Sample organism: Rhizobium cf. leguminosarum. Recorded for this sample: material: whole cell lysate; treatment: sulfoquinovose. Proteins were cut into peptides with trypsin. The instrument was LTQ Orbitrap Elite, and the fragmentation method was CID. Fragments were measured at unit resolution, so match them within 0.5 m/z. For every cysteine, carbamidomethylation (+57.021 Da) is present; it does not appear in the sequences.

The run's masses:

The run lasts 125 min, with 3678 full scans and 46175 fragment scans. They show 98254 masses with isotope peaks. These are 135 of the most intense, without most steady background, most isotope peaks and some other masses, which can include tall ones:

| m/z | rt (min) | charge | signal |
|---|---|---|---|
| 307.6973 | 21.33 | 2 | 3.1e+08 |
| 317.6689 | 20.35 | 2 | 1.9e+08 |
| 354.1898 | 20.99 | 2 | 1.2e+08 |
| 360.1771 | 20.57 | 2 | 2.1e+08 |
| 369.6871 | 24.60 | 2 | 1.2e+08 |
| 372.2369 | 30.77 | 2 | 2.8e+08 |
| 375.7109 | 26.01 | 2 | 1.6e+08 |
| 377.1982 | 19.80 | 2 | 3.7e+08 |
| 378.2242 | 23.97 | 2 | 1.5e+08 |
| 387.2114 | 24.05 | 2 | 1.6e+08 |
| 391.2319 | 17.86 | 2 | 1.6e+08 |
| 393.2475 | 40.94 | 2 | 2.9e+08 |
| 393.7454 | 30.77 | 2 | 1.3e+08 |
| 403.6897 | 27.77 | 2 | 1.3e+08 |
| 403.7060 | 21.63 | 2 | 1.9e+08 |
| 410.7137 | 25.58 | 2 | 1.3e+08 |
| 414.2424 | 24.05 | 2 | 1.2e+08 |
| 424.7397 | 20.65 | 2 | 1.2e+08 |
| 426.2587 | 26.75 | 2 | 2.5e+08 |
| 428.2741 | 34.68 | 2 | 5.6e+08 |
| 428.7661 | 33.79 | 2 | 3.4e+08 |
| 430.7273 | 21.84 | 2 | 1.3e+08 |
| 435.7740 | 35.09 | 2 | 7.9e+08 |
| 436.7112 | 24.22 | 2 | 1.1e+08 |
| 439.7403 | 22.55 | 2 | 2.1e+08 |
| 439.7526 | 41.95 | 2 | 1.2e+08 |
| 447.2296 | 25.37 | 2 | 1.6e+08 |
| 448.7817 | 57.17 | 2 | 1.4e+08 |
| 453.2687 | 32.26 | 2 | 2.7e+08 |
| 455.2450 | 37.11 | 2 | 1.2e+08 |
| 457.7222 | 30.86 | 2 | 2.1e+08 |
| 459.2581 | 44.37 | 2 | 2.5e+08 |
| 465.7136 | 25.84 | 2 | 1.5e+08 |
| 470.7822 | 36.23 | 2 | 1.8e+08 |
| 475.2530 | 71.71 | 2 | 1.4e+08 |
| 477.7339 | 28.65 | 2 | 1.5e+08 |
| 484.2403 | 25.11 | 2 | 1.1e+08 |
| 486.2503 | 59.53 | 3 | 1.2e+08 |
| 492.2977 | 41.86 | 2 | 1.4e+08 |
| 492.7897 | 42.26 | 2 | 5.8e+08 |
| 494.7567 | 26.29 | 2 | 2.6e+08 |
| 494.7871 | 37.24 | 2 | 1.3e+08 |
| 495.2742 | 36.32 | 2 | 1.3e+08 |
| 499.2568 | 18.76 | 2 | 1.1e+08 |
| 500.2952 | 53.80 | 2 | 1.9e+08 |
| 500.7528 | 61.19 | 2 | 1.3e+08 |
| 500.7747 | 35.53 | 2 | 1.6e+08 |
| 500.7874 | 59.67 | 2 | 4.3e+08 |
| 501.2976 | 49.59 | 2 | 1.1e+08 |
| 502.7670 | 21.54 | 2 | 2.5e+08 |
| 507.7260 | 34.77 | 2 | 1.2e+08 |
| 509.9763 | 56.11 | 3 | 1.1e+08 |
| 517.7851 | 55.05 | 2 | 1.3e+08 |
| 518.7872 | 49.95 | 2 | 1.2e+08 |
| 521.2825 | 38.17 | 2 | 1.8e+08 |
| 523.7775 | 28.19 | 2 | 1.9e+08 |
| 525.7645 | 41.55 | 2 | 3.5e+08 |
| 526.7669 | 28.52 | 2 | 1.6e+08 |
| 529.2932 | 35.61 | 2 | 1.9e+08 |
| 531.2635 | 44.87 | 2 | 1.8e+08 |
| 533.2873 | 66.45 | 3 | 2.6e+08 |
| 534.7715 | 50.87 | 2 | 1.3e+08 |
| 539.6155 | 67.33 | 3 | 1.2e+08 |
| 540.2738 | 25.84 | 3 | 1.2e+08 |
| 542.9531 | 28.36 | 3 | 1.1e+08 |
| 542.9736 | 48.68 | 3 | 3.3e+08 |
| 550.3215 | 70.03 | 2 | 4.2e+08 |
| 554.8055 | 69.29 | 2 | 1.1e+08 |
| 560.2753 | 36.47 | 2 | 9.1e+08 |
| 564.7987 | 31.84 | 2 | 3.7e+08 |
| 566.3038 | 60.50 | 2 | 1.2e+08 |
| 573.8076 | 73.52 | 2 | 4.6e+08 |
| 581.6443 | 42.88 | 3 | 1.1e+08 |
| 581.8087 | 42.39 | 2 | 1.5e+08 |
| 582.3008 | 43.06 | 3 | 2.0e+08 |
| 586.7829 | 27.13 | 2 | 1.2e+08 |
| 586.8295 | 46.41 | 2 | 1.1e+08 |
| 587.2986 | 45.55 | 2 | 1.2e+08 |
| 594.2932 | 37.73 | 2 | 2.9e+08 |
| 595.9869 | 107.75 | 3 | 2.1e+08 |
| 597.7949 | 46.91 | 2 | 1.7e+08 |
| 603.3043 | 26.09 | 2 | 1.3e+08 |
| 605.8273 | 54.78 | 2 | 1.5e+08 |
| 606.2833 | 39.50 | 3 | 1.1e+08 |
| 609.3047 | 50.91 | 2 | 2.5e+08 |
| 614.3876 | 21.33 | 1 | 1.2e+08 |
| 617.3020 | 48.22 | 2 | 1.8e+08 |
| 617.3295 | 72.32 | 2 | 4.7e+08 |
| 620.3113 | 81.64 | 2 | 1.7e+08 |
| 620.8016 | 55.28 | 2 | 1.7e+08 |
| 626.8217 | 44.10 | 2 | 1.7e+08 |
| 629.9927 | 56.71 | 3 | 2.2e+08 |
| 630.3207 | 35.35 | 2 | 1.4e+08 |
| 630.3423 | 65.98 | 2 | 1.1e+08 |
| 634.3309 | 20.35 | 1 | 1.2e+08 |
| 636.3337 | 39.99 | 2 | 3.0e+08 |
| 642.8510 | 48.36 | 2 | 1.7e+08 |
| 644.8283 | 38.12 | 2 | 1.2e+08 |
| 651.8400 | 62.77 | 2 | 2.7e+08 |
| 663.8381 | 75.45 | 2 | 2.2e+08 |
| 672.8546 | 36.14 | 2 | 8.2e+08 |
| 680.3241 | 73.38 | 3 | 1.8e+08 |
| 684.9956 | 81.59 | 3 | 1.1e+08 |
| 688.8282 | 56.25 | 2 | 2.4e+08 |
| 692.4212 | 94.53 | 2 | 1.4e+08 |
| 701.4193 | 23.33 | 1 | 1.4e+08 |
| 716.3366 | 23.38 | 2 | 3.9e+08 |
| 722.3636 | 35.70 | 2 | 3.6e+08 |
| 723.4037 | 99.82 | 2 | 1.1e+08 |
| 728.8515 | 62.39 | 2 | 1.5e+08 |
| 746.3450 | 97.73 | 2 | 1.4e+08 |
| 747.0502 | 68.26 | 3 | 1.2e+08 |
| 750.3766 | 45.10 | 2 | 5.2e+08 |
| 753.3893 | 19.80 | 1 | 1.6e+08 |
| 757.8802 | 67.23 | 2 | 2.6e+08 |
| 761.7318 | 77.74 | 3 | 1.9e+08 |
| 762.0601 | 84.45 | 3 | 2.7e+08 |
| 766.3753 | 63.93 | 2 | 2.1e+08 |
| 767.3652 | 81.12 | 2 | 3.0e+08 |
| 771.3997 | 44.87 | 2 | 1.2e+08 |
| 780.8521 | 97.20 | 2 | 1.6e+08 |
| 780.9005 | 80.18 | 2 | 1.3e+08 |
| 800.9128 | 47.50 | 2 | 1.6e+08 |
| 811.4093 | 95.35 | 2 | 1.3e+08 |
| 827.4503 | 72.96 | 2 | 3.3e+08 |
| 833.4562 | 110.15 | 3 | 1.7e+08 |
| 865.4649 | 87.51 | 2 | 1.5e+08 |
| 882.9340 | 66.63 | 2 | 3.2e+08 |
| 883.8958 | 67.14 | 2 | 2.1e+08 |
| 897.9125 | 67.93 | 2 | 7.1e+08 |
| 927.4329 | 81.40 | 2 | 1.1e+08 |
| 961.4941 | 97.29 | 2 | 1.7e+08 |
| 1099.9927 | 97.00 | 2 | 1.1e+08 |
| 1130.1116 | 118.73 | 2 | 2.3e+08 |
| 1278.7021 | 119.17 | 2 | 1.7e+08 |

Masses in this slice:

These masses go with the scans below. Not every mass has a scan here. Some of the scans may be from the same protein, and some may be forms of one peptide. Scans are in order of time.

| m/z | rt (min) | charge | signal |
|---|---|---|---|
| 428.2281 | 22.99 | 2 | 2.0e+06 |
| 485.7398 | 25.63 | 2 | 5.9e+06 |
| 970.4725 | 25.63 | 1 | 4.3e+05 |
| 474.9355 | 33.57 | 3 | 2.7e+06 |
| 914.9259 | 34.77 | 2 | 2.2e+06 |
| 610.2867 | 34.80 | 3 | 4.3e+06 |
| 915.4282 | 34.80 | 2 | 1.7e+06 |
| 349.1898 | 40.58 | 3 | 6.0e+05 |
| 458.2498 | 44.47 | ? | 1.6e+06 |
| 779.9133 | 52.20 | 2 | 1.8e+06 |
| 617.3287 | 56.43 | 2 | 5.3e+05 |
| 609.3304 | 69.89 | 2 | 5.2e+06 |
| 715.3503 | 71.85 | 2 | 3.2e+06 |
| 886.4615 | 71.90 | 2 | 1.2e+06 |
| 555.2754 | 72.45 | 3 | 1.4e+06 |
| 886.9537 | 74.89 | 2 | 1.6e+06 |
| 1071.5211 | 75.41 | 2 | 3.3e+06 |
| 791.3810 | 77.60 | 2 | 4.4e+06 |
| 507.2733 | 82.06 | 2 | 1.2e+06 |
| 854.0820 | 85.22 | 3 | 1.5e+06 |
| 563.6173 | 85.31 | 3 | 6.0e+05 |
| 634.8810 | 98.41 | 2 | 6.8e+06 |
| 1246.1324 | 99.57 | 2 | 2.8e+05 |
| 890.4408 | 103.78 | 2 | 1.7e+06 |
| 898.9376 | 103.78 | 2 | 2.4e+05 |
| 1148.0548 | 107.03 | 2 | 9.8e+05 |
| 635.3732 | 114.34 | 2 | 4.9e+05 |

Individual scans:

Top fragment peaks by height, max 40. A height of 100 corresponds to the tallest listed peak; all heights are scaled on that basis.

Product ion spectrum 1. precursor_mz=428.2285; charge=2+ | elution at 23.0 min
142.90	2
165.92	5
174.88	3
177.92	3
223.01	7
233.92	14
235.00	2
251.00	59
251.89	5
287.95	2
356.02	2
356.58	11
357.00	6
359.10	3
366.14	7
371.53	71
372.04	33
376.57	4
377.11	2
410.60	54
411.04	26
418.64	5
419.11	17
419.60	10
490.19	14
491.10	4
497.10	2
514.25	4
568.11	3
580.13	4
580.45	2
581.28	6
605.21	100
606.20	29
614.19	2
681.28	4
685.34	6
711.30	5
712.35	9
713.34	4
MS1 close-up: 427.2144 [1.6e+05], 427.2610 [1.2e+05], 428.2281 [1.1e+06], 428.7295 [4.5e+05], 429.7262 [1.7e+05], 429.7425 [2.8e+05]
Proposed sequence: LHDMAIR [almost certain, 99%]
Labelled peaks: a2 = 223.01, b2 = 251.00, y3 = 359.10, b3 = 366.14, y6++ = 371.53, p-H2O++ = 419.11, y4 = 490.19, y4 M+1 = 491.10, b4 = 497.10, b5 = 568.11, y5 = 605.21, y5 M+1 = 606.20, b6 = 681.28

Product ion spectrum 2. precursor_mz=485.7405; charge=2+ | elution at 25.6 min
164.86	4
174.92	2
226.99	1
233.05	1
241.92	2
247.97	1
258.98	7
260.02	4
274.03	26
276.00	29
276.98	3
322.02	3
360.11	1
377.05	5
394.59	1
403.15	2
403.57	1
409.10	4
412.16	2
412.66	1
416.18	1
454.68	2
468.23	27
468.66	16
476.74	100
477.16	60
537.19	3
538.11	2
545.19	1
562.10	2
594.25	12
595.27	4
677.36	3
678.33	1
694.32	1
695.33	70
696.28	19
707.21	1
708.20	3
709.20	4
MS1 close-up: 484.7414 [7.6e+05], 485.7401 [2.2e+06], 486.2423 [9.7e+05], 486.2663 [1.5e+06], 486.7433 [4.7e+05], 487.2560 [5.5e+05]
Proposed sequence: FQTGQSFR [almost certain, 99%]
Labelled peaks: b2-NH3 = 258.98, b2 = 276.00, y2 = 322.02, b3 = 377.05, y3 = 409.10, y7++ = 412.16, p-H2O++ = 476.74, y4 = 537.19, y5 = 594.25, y5 M+1 = 595.27, y6-H2O = 677.36, y6-H2O M+1 = 678.33, y6 = 695.33, y6 M+1 = 696.28

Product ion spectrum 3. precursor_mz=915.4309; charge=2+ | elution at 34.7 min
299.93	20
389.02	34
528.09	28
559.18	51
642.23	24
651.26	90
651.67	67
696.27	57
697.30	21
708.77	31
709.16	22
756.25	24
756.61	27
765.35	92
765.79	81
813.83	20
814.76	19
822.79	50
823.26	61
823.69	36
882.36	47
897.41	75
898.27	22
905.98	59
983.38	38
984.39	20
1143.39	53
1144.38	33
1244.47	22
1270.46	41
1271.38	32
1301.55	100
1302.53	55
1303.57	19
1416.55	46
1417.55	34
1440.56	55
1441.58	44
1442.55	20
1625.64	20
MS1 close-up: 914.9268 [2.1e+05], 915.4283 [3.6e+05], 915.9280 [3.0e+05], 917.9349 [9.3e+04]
Proposed sequence: ALDLDGTCTGEHGIGQGK at M+1 [almost certain, 99%]
Labelled peaks: b3 = 299.93, y4 = 389.02, b5 = 528.09, y6 = 559.18, y13-H2O++ = 642.23, y13++ = 651.26, y7 = 696.27, y7 M+1 = 697.30, y14++ = 708.77, y15-H2O++ = 756.25, y15++ = 765.35, y16-H2O++ or b16++ = 813.83, y16++ = 823.26, y9 = 882.36, p-H2O++ = 905.98, y10 = 983.38, y10 M+1 = 984.39, y11 = 1143.39, y11 M+1 = 1144.38, y12 = 1244.47, b12 = 1270.46, b12 M+1 = 1271.38, y13 = 1301.55, y13 M+1 = 1302.53, y14 = 1416.55, y14 M+1 = 1417.55, b14 = 1440.56, b14 M+1 = 1441.58, b16 = 1625.64

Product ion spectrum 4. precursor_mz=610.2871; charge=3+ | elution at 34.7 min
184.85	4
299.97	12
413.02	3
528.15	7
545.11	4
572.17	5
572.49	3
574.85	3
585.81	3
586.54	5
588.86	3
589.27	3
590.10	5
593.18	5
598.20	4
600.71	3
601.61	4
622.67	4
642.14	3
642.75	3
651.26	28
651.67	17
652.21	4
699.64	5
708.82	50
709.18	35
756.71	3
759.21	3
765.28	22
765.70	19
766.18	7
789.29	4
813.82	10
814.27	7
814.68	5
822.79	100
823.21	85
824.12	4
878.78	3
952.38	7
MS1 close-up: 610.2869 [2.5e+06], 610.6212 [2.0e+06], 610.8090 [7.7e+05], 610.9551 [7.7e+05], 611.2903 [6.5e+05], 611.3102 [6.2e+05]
Proposed sequence: ALDLDGTCTGEHGIGQGK [highly likely, 90%]
Labelled peaks: b3 = 299.97, b5 = 528.15, y11++ = 572.17, y13++ = 651.26, y14++ = 708.82, y15++ = 765.28, b16++ or y16-H2O++ = 813.82, y16++ = 822.79

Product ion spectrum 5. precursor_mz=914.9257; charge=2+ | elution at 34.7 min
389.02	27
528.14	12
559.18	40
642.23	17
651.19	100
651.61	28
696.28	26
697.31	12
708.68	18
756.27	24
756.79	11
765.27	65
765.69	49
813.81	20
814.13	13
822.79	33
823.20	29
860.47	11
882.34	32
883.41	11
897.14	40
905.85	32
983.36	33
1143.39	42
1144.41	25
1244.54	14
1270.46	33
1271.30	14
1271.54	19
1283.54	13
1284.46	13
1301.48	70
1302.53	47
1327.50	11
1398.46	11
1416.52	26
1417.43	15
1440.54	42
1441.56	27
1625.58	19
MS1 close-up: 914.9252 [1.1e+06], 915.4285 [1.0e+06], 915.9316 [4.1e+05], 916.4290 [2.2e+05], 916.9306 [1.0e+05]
The same neutral mass as scan 4, in a different charge state and at about the same time. Shared peaks include scan 4's b5, y13++, y14++, y15++ and y16++.
Proposed sequence: ALDLDGTCTGEHGIGQGK [almost certain, 99%]
Labelled peaks: y4 = 389.02, b5 = 528.14, y6 = 559.18, y13-H2O++ = 642.23, y13++ = 651.19, y7 = 696.28, y7 M+1 = 697.31, y14++ = 708.68, y15-H2O++ = 756.27, y15++ = 765.27, y16-H2O++ or b16++ = 813.81, y16++ = 822.79, y9 = 882.34, y9 M+1 = 883.41, p-H2O++ = 905.85, y10 = 983.36, y11 = 1143.39, y11 M+1 = 1144.41, y12 = 1244.54, b12 = 1270.46, b12 M+1 = 1271.30, y13-H2O = 1283.54, y13-NH3 = 1284.46, y13 = 1301.48, y13 M+1 = 1302.53, b13 = 1327.50, y14-H2O = 1398.46, y14 = 1416.52, y14 M+1 = 1417.43, b14 = 1440.54, b14 M+1 = 1441.56, b16 = 1625.58

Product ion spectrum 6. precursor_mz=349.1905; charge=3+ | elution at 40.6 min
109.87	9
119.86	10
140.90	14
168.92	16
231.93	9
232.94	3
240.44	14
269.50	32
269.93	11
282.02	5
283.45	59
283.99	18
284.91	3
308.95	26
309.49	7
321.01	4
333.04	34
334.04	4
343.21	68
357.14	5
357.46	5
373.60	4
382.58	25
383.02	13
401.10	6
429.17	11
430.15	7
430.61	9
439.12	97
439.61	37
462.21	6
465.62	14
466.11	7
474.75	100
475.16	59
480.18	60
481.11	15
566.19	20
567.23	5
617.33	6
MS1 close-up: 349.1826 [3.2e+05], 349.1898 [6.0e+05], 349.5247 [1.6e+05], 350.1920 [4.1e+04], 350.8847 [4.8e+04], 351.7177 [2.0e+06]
Proposed sequence: PAIFHFTGR [almost certain, 99%]
Labelled peaks: immonium H = 109.87, immonium F = 119.86, a2 = 140.90, b2 = 168.92, y2 = 231.93, y4++ = 240.44, b3 = 282.02, b5++ = 283.45, y5++ = 308.95, y3 = 333.04, p-H2O+++ = 343.21, b6++ = 357.14, y6-H2O++ = 373.60, y6++ = 382.58, b4 = 429.17, y7-NH3++ or y7-H2O++ = 430.61, y7++ = 439.12, y4-H2O = 462.21, y8-H2O++ = 465.62, y8++ = 474.75, y4 = 480.18, y4 M+1 = 481.11, b5 = 566.19, b5 M+1 = 567.23, y5 = 617.33

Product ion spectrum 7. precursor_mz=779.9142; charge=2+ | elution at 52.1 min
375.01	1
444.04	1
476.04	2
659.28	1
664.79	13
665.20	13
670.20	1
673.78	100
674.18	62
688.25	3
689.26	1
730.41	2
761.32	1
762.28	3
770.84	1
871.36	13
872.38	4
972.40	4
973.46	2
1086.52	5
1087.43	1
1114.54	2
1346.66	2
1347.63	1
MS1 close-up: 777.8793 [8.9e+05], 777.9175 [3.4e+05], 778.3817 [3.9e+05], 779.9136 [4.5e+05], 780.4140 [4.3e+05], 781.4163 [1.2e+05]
Proposed sequence: VLPYNTPDTALQAR [highly likely, 90%]
Labelled peaks: y6 = 659.28, y12-H2O++ = 664.79, y12++ = 673.78, b6 = 688.25, b6 M+1 = 689.26, y8 = 871.36, y9 = 972.40, y10 = 1086.52, y10 M+1 = 1087.43, y12 = 1346.66, y12 M+1 = 1347.63

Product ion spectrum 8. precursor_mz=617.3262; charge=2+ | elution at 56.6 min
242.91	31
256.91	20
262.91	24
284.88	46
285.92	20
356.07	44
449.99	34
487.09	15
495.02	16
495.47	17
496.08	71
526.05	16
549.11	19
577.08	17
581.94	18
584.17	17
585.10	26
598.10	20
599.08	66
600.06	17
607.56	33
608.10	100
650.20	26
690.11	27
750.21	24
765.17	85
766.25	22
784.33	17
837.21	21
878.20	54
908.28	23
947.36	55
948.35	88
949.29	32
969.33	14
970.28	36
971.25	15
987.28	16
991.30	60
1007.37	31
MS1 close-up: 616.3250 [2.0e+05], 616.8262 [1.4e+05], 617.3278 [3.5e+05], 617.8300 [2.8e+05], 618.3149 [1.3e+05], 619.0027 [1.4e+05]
Proposed sequence: IELLDTVQM[+15.9949]R [almost certain, 99%]
Labelled peaks: b2 = 242.91, b3 = 356.07, y3 = 449.99, y8-H2O++ = 487.09, y8++ = 496.08, y4 = 549.11, b5 = 584.17, p-H2O++ = 608.10, y5 = 650.20, y6 = 765.17, b7 = 784.33, y7 = 878.20, y8 = 991.30

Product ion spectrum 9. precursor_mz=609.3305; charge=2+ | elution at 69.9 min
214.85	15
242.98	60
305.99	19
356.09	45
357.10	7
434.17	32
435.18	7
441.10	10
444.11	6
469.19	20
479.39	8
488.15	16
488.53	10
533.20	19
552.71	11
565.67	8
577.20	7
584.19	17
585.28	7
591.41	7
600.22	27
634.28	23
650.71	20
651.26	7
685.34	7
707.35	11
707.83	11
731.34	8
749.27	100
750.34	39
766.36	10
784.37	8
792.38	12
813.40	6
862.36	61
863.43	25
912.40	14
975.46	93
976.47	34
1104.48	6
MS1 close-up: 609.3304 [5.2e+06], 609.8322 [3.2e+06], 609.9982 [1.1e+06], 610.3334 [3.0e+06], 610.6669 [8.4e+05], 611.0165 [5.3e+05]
Compared with scan 8, this peptide measures about 15.99 Da lighter. The peaks in common include that scan's b2, b3, b5 and b7. Moved by the same mass: that scan's y3 to 434.17, y4 to 533.20, y5 to 634.28, y6 to 749.27, y7 to 862.36.
Proposed sequence: IELLDTVQMR [almost certain, 99%]
Labelled peaks: b2 = 242.98, y2 = 305.99, b3 = 356.09, b3 M+1 = 357.10, y3 = 434.17, y3 M+1 = 435.18, b4 = 469.19, y8-H2O++ = 479.39, y8++ = 488.15, y4 = 533.20, y9++ = 552.71, b5 = 584.19, b5 M+1 = 585.28, p-H2O++ = 600.22, y5 = 634.28, b6 = 685.34, y6-H2O = 731.34, y6 = 749.27, y6 M+1 = 750.34, b7-H2O = 766.36, b7 = 784.37, y7 = 862.36, y7 M+1 = 863.43, b8 = 912.40, y8 = 975.46, y8 M+1 = 976.47, y9 = 1104.48

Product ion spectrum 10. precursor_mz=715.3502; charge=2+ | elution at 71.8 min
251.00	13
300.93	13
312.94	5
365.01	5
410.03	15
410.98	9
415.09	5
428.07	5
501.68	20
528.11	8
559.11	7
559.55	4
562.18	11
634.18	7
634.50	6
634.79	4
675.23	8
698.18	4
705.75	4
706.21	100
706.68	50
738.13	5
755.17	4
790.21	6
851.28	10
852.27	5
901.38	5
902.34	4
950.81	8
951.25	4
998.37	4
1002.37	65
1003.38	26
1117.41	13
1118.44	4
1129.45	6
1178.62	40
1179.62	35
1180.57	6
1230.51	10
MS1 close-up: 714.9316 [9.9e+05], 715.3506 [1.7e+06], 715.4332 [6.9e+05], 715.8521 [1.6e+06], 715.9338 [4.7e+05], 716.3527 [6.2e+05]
Proposed sequence: QALDPDDIFNPGK [almost certain, 99%]
Labelled peaks: y3 = 300.93, b3 = 312.94, b4-H2O = 410.03, y4 = 415.09, b4 = 428.07, y9++ = 501.68, y10++ = 559.11, y5 = 562.18, y6 = 675.23, p-H2O++ = 706.21, b7-NH3 = 738.13, b7 = 755.17, y7 = 790.21, b8-NH3 = 851.28, b8-NH3 M+1 = 852.27, b9-NH3 = 998.37, y9 = 1002.37, y9 M+1 = 1003.38, y10 = 1117.41, y10 M+1 = 1118.44, b10 = 1129.45, y11 = 1230.51

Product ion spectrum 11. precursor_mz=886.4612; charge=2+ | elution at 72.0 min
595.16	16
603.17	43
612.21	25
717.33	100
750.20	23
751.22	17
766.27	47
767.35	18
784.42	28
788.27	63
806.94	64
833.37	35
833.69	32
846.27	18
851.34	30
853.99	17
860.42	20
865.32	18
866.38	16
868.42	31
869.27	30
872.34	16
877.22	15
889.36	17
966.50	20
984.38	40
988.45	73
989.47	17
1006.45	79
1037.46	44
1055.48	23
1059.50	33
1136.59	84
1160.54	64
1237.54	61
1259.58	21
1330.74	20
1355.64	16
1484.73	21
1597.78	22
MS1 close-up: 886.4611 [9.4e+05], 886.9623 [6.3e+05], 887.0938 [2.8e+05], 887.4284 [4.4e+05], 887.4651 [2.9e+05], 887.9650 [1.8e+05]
Proposed sequence: DNVLAVTAVTANGEEIR [almost certain, 99%]
Labelled peaks: b6-NH3 = 595.16, y5 = 603.17, b6 = 612.21, y6 = 717.33, b8 = 784.42, y7 = 788.27, y8-NH3 = 872.34, p-H2O++ = 877.22, y8 = 889.36, b10-H2O = 966.50, b10 = 984.38, y9 = 988.45, y9 M+1 = 989.47, b11-H2O = 1037.46, b11 = 1055.48, y10 = 1059.50, y11 = 1160.54, y12 = 1259.58, y13 = 1330.74, b14 = 1355.64, b15 = 1484.73, b16 = 1597.78

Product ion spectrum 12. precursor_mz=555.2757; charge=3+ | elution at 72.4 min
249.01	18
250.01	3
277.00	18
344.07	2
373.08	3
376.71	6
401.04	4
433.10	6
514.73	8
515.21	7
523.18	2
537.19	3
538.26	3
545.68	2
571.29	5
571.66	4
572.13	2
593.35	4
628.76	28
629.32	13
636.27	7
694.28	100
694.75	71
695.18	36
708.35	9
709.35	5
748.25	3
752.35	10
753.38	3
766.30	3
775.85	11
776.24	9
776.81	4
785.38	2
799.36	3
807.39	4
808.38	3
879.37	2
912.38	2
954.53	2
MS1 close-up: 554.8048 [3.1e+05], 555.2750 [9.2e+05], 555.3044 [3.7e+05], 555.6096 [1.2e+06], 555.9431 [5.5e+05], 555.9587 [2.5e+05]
Proposed sequence: LYMDLYIPDHVER [almost certain, 99%]
Labelled peaks: a2 = 249.01, b2 = 277.00, y6++ = 376.71, y8++ = 514.73, b4 = 523.18, y9++ = 571.29, y10++ = 628.76, b5 = 636.27, y11++ = 694.28, y6 = 752.35, y6 M+1 = 753.38, y12++ = 775.85, b6 = 799.36, b7 = 912.38

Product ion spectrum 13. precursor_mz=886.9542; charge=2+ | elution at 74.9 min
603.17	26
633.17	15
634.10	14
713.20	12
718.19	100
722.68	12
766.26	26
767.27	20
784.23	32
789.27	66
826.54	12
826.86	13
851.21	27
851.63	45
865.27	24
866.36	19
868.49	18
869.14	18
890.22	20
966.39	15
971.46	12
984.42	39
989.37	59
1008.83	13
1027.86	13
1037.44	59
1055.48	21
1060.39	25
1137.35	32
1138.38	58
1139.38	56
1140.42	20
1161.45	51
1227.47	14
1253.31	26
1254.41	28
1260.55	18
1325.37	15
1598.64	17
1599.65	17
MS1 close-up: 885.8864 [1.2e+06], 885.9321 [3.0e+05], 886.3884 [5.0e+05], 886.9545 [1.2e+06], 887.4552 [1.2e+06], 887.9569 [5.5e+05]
Relative to scan 11, the neutral mass is about 0.99 Da heavier. The peaks in common include that scan's b8, b10, b11 and y5.
Proposed sequence: DNVLAVTAVTAN[+0.9840]GEEIR [highly likely, 95%]
Labelled peaks: y5 = 603.17, b7 = 713.20, y6 = 718.19, y14++ = 722.68, b8-H2O = 766.26, b8 = 784.23, y7 = 789.27, b9-H2O = 865.27, y8 = 890.22, b10-H2O = 966.39, y9-H2O = 971.46, b10 = 984.42, y9 = 989.37, b11-H2O = 1037.44, b11 = 1055.48, y10 = 1060.39, y11 = 1161.45, b13 = 1227.47, y12 = 1260.55, b16 = 1598.64, b16 M+1 = 1599.65

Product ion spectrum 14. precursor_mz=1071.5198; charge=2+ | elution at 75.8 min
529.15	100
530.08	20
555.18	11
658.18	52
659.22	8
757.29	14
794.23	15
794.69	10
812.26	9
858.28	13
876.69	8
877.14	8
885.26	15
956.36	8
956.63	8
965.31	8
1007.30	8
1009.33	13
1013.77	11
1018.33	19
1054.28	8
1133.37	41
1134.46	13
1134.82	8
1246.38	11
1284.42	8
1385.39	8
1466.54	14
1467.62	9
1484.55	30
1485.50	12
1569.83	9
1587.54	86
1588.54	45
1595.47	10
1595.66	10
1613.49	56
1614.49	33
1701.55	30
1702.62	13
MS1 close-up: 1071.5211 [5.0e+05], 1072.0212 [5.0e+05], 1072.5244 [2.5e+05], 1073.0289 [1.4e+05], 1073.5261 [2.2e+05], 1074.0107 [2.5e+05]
Proposed sequence: VLEVNPEDLDCTVEPGVTR [about even, 50%]; else VIEVNPEDLDCTVEPGVTR [about even, 50%]
The sequence fits with Ile and with Leu.
Labelled peaks under the best match: y5 = 529.15, y5 M+1 = 530.08, b5 = 555.18, y6 = 658.18, y6 M+1 = 659.22, y7 = 757.29, y14++ = 794.23, y8 = 858.28, y17-H2O++ = 956.36, y17++ = 965.31, b9 = 1009.33, y9 = 1018.33, y10 = 1133.37, y10 M+1 = 1134.46, y11 = 1246.38, b11 = 1284.42, b12 = 1385.39, b13-H2O = 1466.54, b13-H2O M+1 = 1467.62, b13 = 1484.55, b13 M+1 = 1485.50, y14 = 1587.54, y14 M+1 = 1588.54, b14-H2O = 1595.66, b14 = 1613.49, b14 M+1 = 1614.49, y15 = 1701.55, y15 M+1 = 1702.62

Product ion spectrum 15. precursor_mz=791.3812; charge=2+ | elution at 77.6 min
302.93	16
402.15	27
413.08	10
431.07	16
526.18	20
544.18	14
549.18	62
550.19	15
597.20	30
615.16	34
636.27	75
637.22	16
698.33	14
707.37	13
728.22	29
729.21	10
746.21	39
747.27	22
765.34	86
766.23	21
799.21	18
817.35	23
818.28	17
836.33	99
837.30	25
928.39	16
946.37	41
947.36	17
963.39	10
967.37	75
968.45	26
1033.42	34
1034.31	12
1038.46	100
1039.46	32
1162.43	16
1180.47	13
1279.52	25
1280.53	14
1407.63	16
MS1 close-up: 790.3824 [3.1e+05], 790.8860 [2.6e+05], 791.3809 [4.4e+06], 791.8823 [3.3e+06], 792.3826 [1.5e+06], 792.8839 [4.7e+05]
Proposed sequence: SVEDIAMAESFVQR [almost certain, 99%]
Labelled peaks: y3 = 402.15, b4-H2O = 413.08, b4 = 431.07, b5-H2O = 526.18, b5 = 544.18, y4 = 549.18, y4 M+1 = 550.19, b6-H2O = 597.20, b6 = 615.16, y5 = 636.27, y5 M+1 = 637.22, y12++ = 698.33, b7-H2O = 728.22, b7-H2O M+1 = 729.21, b7 = 746.21, y6 = 765.34, y6 M+1 = 766.23, b8-H2O = 799.21, b8 = 817.35, y7 = 836.33, y7 M+1 = 837.30, b9-H2O = 928.39, b9 = 946.37, b9 M+1 = 947.36, y8 = 967.37, y8 M+1 = 968.45, b10 = 1033.42, b10 M+1 = 1034.31, y9 = 1038.46, y9 M+1 = 1039.46, b11-H2O = 1162.43, b11 = 1180.47, b12 = 1279.52, b12 M+1 = 1280.53, b13 = 1407.63

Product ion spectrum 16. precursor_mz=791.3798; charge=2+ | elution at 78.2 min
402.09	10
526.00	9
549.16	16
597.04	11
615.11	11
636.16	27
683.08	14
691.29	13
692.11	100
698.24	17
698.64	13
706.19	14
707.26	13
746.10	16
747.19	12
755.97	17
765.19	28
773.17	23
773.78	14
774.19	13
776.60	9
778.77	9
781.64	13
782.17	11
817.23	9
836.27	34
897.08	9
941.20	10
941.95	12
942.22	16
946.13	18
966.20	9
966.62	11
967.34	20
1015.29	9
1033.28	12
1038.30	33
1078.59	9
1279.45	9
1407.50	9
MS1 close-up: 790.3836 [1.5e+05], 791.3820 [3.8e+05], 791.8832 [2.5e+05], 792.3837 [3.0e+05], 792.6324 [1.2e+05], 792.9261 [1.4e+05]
The same precursor as scan 15. Shared peaks include scan 15's y3, y4, y5, y6, y7, y8, y9 and y12++.
Proposed sequence: SVEDIAMAESFVQR [almost certain, 99%]
Labelled peaks: y3 = 402.09, b5-H2O = 526.00, y4 = 549.16, b6-H2O = 597.04, b6 = 615.11, y5 = 636.16, y12++ = 698.24, b7 = 746.10, y6 = 765.19, p-H2O++ = 782.17, b8 = 817.23, y7 = 836.27, b9 = 946.13, y8 = 967.34, b10-H2O = 1015.29, b10 = 1033.28, y9 = 1038.30, b12 = 1279.45, b13 = 1407.50

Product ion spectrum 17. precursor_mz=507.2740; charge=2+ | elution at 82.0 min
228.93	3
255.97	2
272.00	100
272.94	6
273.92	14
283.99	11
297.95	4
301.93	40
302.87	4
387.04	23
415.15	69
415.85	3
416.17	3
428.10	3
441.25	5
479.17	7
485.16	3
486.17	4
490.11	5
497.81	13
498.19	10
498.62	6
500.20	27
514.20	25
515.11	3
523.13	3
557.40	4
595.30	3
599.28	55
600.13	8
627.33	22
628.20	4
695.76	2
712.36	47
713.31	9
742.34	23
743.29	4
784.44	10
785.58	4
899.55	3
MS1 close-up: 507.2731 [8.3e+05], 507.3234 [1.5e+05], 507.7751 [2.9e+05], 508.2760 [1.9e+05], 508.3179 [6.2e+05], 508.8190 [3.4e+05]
Proposed sequence: DWLVLDPR [almost certain, 99%]
Labelled peaks: y2 = 272.00, a2 = 273.92, b2-H2O = 283.99, b2 = 301.93, y3 = 387.04, b3 = 415.15, a4 = 486.17, p-H2O++ = 498.19, y4 = 500.20, b4 = 514.20, b4 M+1 = 515.11, y5 = 599.28, y5 M+1 = 600.13, b5 = 627.33, b5 M+1 = 628.20, y6 = 712.36, y6 M+1 = 713.31, b6 = 742.34, b6 M+1 = 743.29

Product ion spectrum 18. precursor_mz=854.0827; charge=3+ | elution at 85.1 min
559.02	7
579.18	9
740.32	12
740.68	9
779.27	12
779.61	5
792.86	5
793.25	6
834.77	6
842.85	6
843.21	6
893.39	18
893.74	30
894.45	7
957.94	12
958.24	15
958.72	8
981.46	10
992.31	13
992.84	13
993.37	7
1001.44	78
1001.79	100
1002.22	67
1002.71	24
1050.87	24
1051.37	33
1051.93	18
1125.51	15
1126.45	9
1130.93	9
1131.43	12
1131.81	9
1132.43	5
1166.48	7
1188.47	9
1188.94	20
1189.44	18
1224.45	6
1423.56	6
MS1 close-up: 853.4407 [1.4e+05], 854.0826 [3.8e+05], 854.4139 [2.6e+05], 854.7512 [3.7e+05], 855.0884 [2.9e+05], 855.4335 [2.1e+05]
Proposed sequence: LADCVSETQADIEEHGLLGPIVGH [highly likely, 90%]
Labelled peaks: b5 = 559.02, y6 = 579.18, y15++ = 779.27, y22+++ = 792.86, y16++ = 843.21, y17++ = 893.74, y18++ = 958.24, y10-H2O = 981.46, y19++ = 1001.79, y20++ = 1051.37, b21++ = 1125.51, y21++ = 1131.43, y22++ = 1188.94, y23++ = 1224.45

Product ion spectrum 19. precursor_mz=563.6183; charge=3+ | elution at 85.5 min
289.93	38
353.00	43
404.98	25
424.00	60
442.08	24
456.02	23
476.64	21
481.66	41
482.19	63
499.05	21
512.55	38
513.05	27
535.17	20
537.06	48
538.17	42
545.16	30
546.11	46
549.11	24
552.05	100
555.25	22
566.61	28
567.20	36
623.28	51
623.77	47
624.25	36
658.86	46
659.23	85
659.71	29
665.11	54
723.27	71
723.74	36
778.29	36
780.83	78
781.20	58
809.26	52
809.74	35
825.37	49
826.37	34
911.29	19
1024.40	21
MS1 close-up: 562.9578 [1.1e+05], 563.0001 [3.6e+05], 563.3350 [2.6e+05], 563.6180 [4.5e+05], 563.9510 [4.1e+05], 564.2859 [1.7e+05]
Proposed sequence: AGDGNFHVLLLFDDR [almost certain, 99%]
Labelled peaks: y2 = 289.93, y3 = 404.98, b9++ = 456.02, y12-H2O+++ = 476.64, b10++ = 512.55, y4-NH3 = 535.17, b6-NH3 = 545.16, y4 = 552.05, y9-H2O++ = 555.25, y5 = 665.11, y12++ = 723.27, y6 = 778.29, y13++ = 780.83, y14++ = 809.26, b9 = 911.29, b10 = 1024.40

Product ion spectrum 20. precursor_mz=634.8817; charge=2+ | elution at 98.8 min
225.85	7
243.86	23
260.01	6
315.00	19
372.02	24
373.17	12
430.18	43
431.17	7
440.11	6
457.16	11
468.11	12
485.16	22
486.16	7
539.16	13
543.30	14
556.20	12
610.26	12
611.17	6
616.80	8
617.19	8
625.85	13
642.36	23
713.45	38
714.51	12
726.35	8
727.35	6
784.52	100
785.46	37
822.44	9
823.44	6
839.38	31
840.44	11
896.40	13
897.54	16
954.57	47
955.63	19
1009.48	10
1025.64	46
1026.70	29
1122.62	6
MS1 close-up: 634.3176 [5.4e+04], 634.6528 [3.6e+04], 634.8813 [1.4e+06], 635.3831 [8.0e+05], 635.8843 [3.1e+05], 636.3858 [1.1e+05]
Proposed sequence: NEAGIAAVLGILK [almost certain, 99%]
Labelled peaks: y2 = 260.01, b3 = 315.00, b4 = 372.02, y3 = 373.17, y4 = 430.18, y4 M+1 = 431.17, a5 = 457.16, b5-NH3 = 468.11, b5 = 485.16, b5 M+1 = 486.16, b6-NH3 = 539.16, y5 = 543.30, b6 = 556.20, b7-NH3 = 610.26, b7-NH3 M+1 = 611.17, p-H2O++ = 625.85, y6 = 642.36, y7 = 713.45, y7 M+1 = 714.51, b8 = 726.35, y8 = 784.52, y8 M+1 = 785.46, b9-NH3 = 822.44, b9-NH3 M+1 = 823.44, b9 = 839.38, b9 M+1 = 840.44, b10 = 896.40, y9 = 897.54, y10 = 954.57, y10 M+1 = 955.63, b11 = 1009.48, y11 = 1025.64, y11 M+1 = 1026.70, b12 = 1122.62

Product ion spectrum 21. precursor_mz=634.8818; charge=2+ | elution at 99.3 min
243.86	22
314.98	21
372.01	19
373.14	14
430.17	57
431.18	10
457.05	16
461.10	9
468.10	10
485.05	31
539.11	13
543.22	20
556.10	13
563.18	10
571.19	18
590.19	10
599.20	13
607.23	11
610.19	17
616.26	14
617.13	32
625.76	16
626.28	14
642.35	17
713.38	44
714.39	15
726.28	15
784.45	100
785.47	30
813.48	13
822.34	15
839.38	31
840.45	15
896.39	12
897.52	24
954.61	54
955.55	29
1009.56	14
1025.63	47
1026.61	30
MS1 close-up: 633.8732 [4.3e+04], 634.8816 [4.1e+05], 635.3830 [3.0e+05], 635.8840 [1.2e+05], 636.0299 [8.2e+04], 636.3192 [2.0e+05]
The same precursor as scan 20. Shared peaks include that scan's y4, y5, y6, y7, y8, y9, y10 and y11.
Proposed sequence: NEAGIAAVLGILK [almost certain, 99%]
Labelled peaks: b2 = 243.86, b3 = 314.98, b4 = 372.01, y3 = 373.14, y4 = 430.17, y4 M+1 = 431.18, a5 = 457.05, b5-NH3 = 468.10, b5 = 485.05, b6-NH3 = 539.11, y5 = 543.22, b6 = 556.10, a7 = 599.20, b7-NH3 = 610.19, p-H2O++ = 625.76, y6 = 642.35, y7 = 713.38, y7 M+1 = 714.39, b8 = 726.28, y8 = 784.45, y8 M+1 = 785.47, b9-NH3 = 822.34, b9 = 839.38, b9 M+1 = 840.45, b10 = 896.39, y9 = 897.52, y10 = 954.61, y10 M+1 = 955.55, b11 = 1009.56, y11 = 1025.63, y11 M+1 = 1026.61

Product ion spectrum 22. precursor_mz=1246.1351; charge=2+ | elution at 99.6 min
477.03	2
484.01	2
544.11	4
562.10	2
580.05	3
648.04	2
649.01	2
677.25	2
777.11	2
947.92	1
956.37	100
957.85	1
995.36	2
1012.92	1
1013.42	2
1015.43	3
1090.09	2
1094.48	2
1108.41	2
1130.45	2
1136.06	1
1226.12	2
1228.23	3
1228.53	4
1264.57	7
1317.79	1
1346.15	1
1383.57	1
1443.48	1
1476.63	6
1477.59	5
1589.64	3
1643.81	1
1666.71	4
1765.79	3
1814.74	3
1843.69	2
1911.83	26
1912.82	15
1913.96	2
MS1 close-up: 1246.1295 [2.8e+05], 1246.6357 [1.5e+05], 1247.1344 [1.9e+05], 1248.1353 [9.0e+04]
Proposed sequence: TTTYIPPQLPDGVLFAESAEDVK [almost certain, 99%]
Labelled peaks: y5-NH3 = 544.11, b5 = 580.05, y6 = 648.04, b6 = 677.25, y7 = 777.11, y18++ = 956.37, y9 = 995.36, y19++ = 1013.42, b9 = 1015.43, b10-H2O = 1094.48, y10 = 1108.41, y12 = 1264.57, b13 = 1383.57, y14 = 1476.63, y14 M+1 = 1477.59, y15 = 1589.64, b15 = 1643.81, y17 = 1814.74, y18 = 1911.83

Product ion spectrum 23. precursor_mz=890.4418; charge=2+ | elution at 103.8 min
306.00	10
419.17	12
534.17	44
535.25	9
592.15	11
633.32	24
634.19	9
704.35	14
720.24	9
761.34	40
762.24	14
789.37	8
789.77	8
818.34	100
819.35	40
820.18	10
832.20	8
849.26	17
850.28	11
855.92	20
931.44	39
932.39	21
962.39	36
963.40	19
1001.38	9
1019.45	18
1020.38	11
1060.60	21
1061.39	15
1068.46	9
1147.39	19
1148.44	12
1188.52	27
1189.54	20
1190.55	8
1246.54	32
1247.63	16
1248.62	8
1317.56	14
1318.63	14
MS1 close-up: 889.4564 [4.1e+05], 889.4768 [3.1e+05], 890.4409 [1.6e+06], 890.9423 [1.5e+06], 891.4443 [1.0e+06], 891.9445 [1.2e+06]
Proposed sequence: MAFLEQELGGAVDLMR [almost certain, 99%]
Labelled peaks: y2 = 306.00, y3 = 419.17, y4 = 534.17, y4 M+1 = 535.25, b5 = 592.15, y5 = 633.32, y5 M+1 = 634.19, y6 = 704.35, b6 = 720.24, y7 = 761.34, y7 M+1 = 762.24, y14++ = 789.37, y8 = 818.34, y8 M+1 = 819.35, b7-NH3 = 832.20, b7 = 849.26, b7 M+1 = 850.28, y9 = 931.44, y9 M+1 = 932.39, b8 = 962.39, b8 M+1 = 963.40, b9-H2O = 1001.38, b9 = 1019.45, b9 M+1 = 1020.38, y10 = 1060.60, b11 = 1147.39, b11 M+1 = 1148.44, y11 = 1188.52, y11 M+1 = 1189.54, b12 = 1246.54, b12 M+1 = 1247.63, y12 = 1317.56, y12 M+1 = 1318.63

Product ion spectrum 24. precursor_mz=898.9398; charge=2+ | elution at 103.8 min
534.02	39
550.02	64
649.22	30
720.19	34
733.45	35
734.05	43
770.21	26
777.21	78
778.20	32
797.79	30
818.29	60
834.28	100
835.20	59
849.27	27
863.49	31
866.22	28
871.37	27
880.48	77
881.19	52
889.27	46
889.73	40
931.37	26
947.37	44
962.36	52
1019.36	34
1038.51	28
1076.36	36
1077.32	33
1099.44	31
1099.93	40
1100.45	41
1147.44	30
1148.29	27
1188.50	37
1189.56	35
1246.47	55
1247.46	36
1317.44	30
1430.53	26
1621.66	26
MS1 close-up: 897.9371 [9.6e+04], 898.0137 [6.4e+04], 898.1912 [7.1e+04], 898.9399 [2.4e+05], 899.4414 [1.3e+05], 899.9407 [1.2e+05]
Proposed sequence: MAFLEQELGGAVDLM[+15.9949]R at M+1 [almost certain, 99%]
Labelled peaks: y4 = 550.02, y5 = 649.22, y6 or b6 = 720.19, y7 = 777.21, y7 M+1 = 778.20, y14++ = 797.79, y8 = 834.28, y8 M+1 = 835.20, b7 = 849.27, p-H2O++ = 889.27, y9 = 947.37, b8 = 962.36, b9 = 1019.36, y10 = 1076.36, b11 = 1147.44, b11 M+1 = 1148.29, b12 = 1246.47, b12 M+1 = 1247.46, b15 = 1621.66

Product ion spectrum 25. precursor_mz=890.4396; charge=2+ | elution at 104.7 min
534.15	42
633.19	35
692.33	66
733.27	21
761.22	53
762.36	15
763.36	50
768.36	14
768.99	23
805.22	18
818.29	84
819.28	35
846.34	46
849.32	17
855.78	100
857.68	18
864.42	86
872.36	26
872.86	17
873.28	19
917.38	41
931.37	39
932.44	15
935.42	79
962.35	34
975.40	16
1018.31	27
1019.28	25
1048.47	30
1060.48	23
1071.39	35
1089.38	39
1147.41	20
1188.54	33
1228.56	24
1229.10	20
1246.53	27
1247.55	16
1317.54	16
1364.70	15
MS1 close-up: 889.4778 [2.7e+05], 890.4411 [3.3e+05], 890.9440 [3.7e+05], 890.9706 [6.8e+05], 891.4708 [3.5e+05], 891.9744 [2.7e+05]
The same precursor as scan 23. The peaks in common include that scan's y4, y5, y7, y8, y9, y10, y11 and y12.
Proposed sequence: MAFLEQELGGAVDLMR [almost certain, 99%]
Labelled peaks: y4 = 534.15, y5 = 633.19, y7 = 761.22, y7 M+1 = 762.36, y8 = 818.29, y8 M+1 = 819.28, b7 = 849.32, y9 = 931.37, y9 M+1 = 932.44, b8 = 962.35, y10 = 1060.48, b11 = 1147.41, y11 = 1188.54, b12-H2O = 1228.56, b12 = 1246.53, b12 M+1 = 1247.55, y12 = 1317.54

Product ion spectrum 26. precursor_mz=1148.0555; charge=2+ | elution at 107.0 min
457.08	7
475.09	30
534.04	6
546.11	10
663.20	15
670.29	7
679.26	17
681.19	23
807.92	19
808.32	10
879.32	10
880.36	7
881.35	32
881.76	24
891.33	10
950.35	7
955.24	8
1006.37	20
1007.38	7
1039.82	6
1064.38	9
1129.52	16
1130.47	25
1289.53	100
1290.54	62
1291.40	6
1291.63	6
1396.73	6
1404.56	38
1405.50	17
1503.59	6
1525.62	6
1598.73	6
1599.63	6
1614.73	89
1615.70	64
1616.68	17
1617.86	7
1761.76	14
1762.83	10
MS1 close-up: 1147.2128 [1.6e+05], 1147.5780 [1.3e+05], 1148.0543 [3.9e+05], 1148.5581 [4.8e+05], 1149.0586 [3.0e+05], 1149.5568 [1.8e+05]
Proposed sequence: DTGLFFPIDPGANASIGGMASTR [almost certain, 99%]
Labelled peaks: b5 = 534.04, b6-H2O = 663.20, y7 = 679.26, b6 = 681.19, y17++ = 807.92, y9 = 879.32, y9 M+1 = 880.36, y18++ = 881.35, b8 = 891.33, y10 = 950.35, b9 = 1006.37, b9 M+1 = 1007.38, y21++ = 1039.82, y11 = 1064.38, y14 = 1289.53, y14 M+1 = 1290.54, y15 = 1404.56, y15 M+1 = 1405.50, b15 = 1503.59, b16-H2O = 1598.73, y17 = 1614.73, y17 M+1 = 1615.70, y18 = 1761.76, y18 M+1 = 1762.83

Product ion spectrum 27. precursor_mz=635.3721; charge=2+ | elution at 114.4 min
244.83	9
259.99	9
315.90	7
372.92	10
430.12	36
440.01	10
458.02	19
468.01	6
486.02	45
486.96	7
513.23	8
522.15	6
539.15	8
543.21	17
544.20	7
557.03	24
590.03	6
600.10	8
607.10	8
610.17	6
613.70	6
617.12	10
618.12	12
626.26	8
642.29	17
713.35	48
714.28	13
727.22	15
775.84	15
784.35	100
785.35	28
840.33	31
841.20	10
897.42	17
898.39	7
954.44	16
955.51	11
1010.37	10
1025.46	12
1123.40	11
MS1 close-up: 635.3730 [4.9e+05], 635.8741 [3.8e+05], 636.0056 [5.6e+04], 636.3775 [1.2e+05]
Relative to scan 21, the neutral mass is about 0.98 Da heavier. Shared peaks include scan 21's y4, y5, y6, y7, y8, y9, y10 and y11.
Proposed sequence: N[+0.9840]EAGIAAVLGILK [almost certain, 99%]
Labelled peaks: b2 = 244.83, y2 = 259.99, b3 = 315.90, b4 = 372.92, y4 = 430.12, a5 = 458.02, b5-H2O = 468.01, b5 = 486.02, b5 M+1 = 486.96, y11++ = 513.23, b6-H2O = 539.15, y5 = 543.21, y5 M+1 = 544.20, b6 = 557.03, a7 = 600.10, b7-H2O = 610.17, p-H2O++ = 626.26, y6 = 642.29, y7 = 713.35, y7 M+1 = 714.28, b8 = 727.22, y8 = 784.35, y8 M+1 = 785.35, b9 = 840.33, b9 M+1 = 841.20, y9 = 897.42, y9 M+1 = 898.39, y10 = 954.44, y10 M+1 = 955.51, b11 = 1010.37, y11 = 1025.46, b12 = 1123.40

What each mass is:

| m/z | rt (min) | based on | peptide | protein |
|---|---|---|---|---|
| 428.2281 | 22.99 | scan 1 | LHDMAIR | Glycosyltransferase family 8 protein (A0A7Y2R6B5) |
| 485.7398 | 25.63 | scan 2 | FQTGQSFR | D-lactate dehydrogenase (cytochrome) (A0A444HYU0) |
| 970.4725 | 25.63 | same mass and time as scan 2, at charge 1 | FQTGQSFR | D-lactate dehydrogenase (cytochrome) (A0A444HYU0) |
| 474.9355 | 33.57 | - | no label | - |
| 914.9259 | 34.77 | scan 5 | ALDLDGTCTGEHGIGQGK | D-lactate dehydrogenase (cytochrome) (A0A444HYU0) |
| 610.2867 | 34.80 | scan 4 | ALDLDGTCTGEHGIGQGK | D-lactate dehydrogenase (cytochrome) (A0A444HYU0) |
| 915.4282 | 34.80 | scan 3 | ALDLDGTCTGEHGIGQGK at M+1 | D-lactate dehydrogenase (cytochrome) (A0A444HYU0) |
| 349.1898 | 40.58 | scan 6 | PAIFHFTGR | Glycosyltransferase family 8 protein (A0A7Y2R6B5) |
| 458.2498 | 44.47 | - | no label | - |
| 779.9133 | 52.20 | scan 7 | VLPYNTPDTALQAR | Glycosyltransferase family 8 protein (A0A7Y2R6B5) |
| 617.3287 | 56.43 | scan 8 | IELLDTVQM[+15.9949]R | D-lactate dehydrogenase (cytochrome) (A0A444HYU0) |
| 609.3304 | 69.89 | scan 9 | IELLDTVQMR | D-lactate dehydrogenase (cytochrome) (A0A444HYU0) |
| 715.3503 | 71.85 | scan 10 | QALDPDDIFNPGK | D-lactate dehydrogenase (cytochrome) (A0A444HYU0) |
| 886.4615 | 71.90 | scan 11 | DNVLAVTAVTANGEEIR | D-lactate dehydrogenase (cytochrome) (A0A444HYU0) |
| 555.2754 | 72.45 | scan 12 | LYMDLYIPDHVER | Glycosyltransferase family 8 protein (A0A7Y2R6B5) |
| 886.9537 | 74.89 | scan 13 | DNVLAVTAVTAN[+0.9840]GEEIR | D-lactate dehydrogenase (cytochrome) (A0A444HYU0) |
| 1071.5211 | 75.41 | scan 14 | VLEVNPEDLDCTVEPGVTR (I or L uncertain) | D-lactate dehydrogenase (cytochrome) (A0A444HYU0) |
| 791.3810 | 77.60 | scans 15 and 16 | SVEDIAMAESFVQR | a variant or close relative of D-lactate dehydrogenase (cytochrome) (A0A444HYU0) |
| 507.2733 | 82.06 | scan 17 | DWLVLDPR | Glycosyltransferase family 8 protein (A0A7Y2R6B5) |
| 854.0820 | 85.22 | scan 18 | LADCVSETQADIEEHGLLGPIVGH | D-lactate dehydrogenase (cytochrome) (A0A444HYU0) |
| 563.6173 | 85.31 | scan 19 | AGDGNFHVLLLFDDR | D-lactate dehydrogenase (cytochrome) (A0A444HYU0) |
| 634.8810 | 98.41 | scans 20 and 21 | NEAGIAAVLGILK | D-lactate dehydrogenase (cytochrome) (A0A444HYU0) |
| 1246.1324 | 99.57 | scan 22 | TTTYIPPQLPDGVLFAESAEDVK | D-lactate dehydrogenase (cytochrome) (A0A444HYU0) |
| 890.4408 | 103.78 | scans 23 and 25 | MAFLEQELGGAVDLMR | D-lactate dehydrogenase (cytochrome) (A0A444HYU0) |
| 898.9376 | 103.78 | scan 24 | MAFLEQELGGAVDLM[+15.9949]R at M+1 | D-lactate dehydrogenase (cytochrome) (A0A444HYU0) |
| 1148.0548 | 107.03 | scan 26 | DTGLFFPIDPGANASIGGMASTR | D-lactate dehydrogenase (cytochrome) (A0A444HYU0) |
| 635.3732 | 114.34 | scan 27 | N[+0.9840]EAGIAAVLGILK | D-lactate dehydrogenase (cytochrome) (A0A444HYU0) |

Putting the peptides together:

- Scans 1, 6, 7, 12 and 17: 5 peptides of Glycosyltransferase family 8 protein (HLI17_18080, A0A7Y2R6B5, Rhizobium laguerreae). These scans cover residues 57-77, 88-100, 204-211 and 225-233 of its 301 residues.
- Scans 2, 3, 4, 5, 8, 9, 10, 11, 13, 14, 15, 16, 18, 19, 20, 21, 22, 23, 24, 25, 26 and 27: 13 peptides of D-lactate dehydrogenase (cytochrome) (EHI47_17140, A0A444HYU0, Rhizobium leguminosarum) or of its close relatives.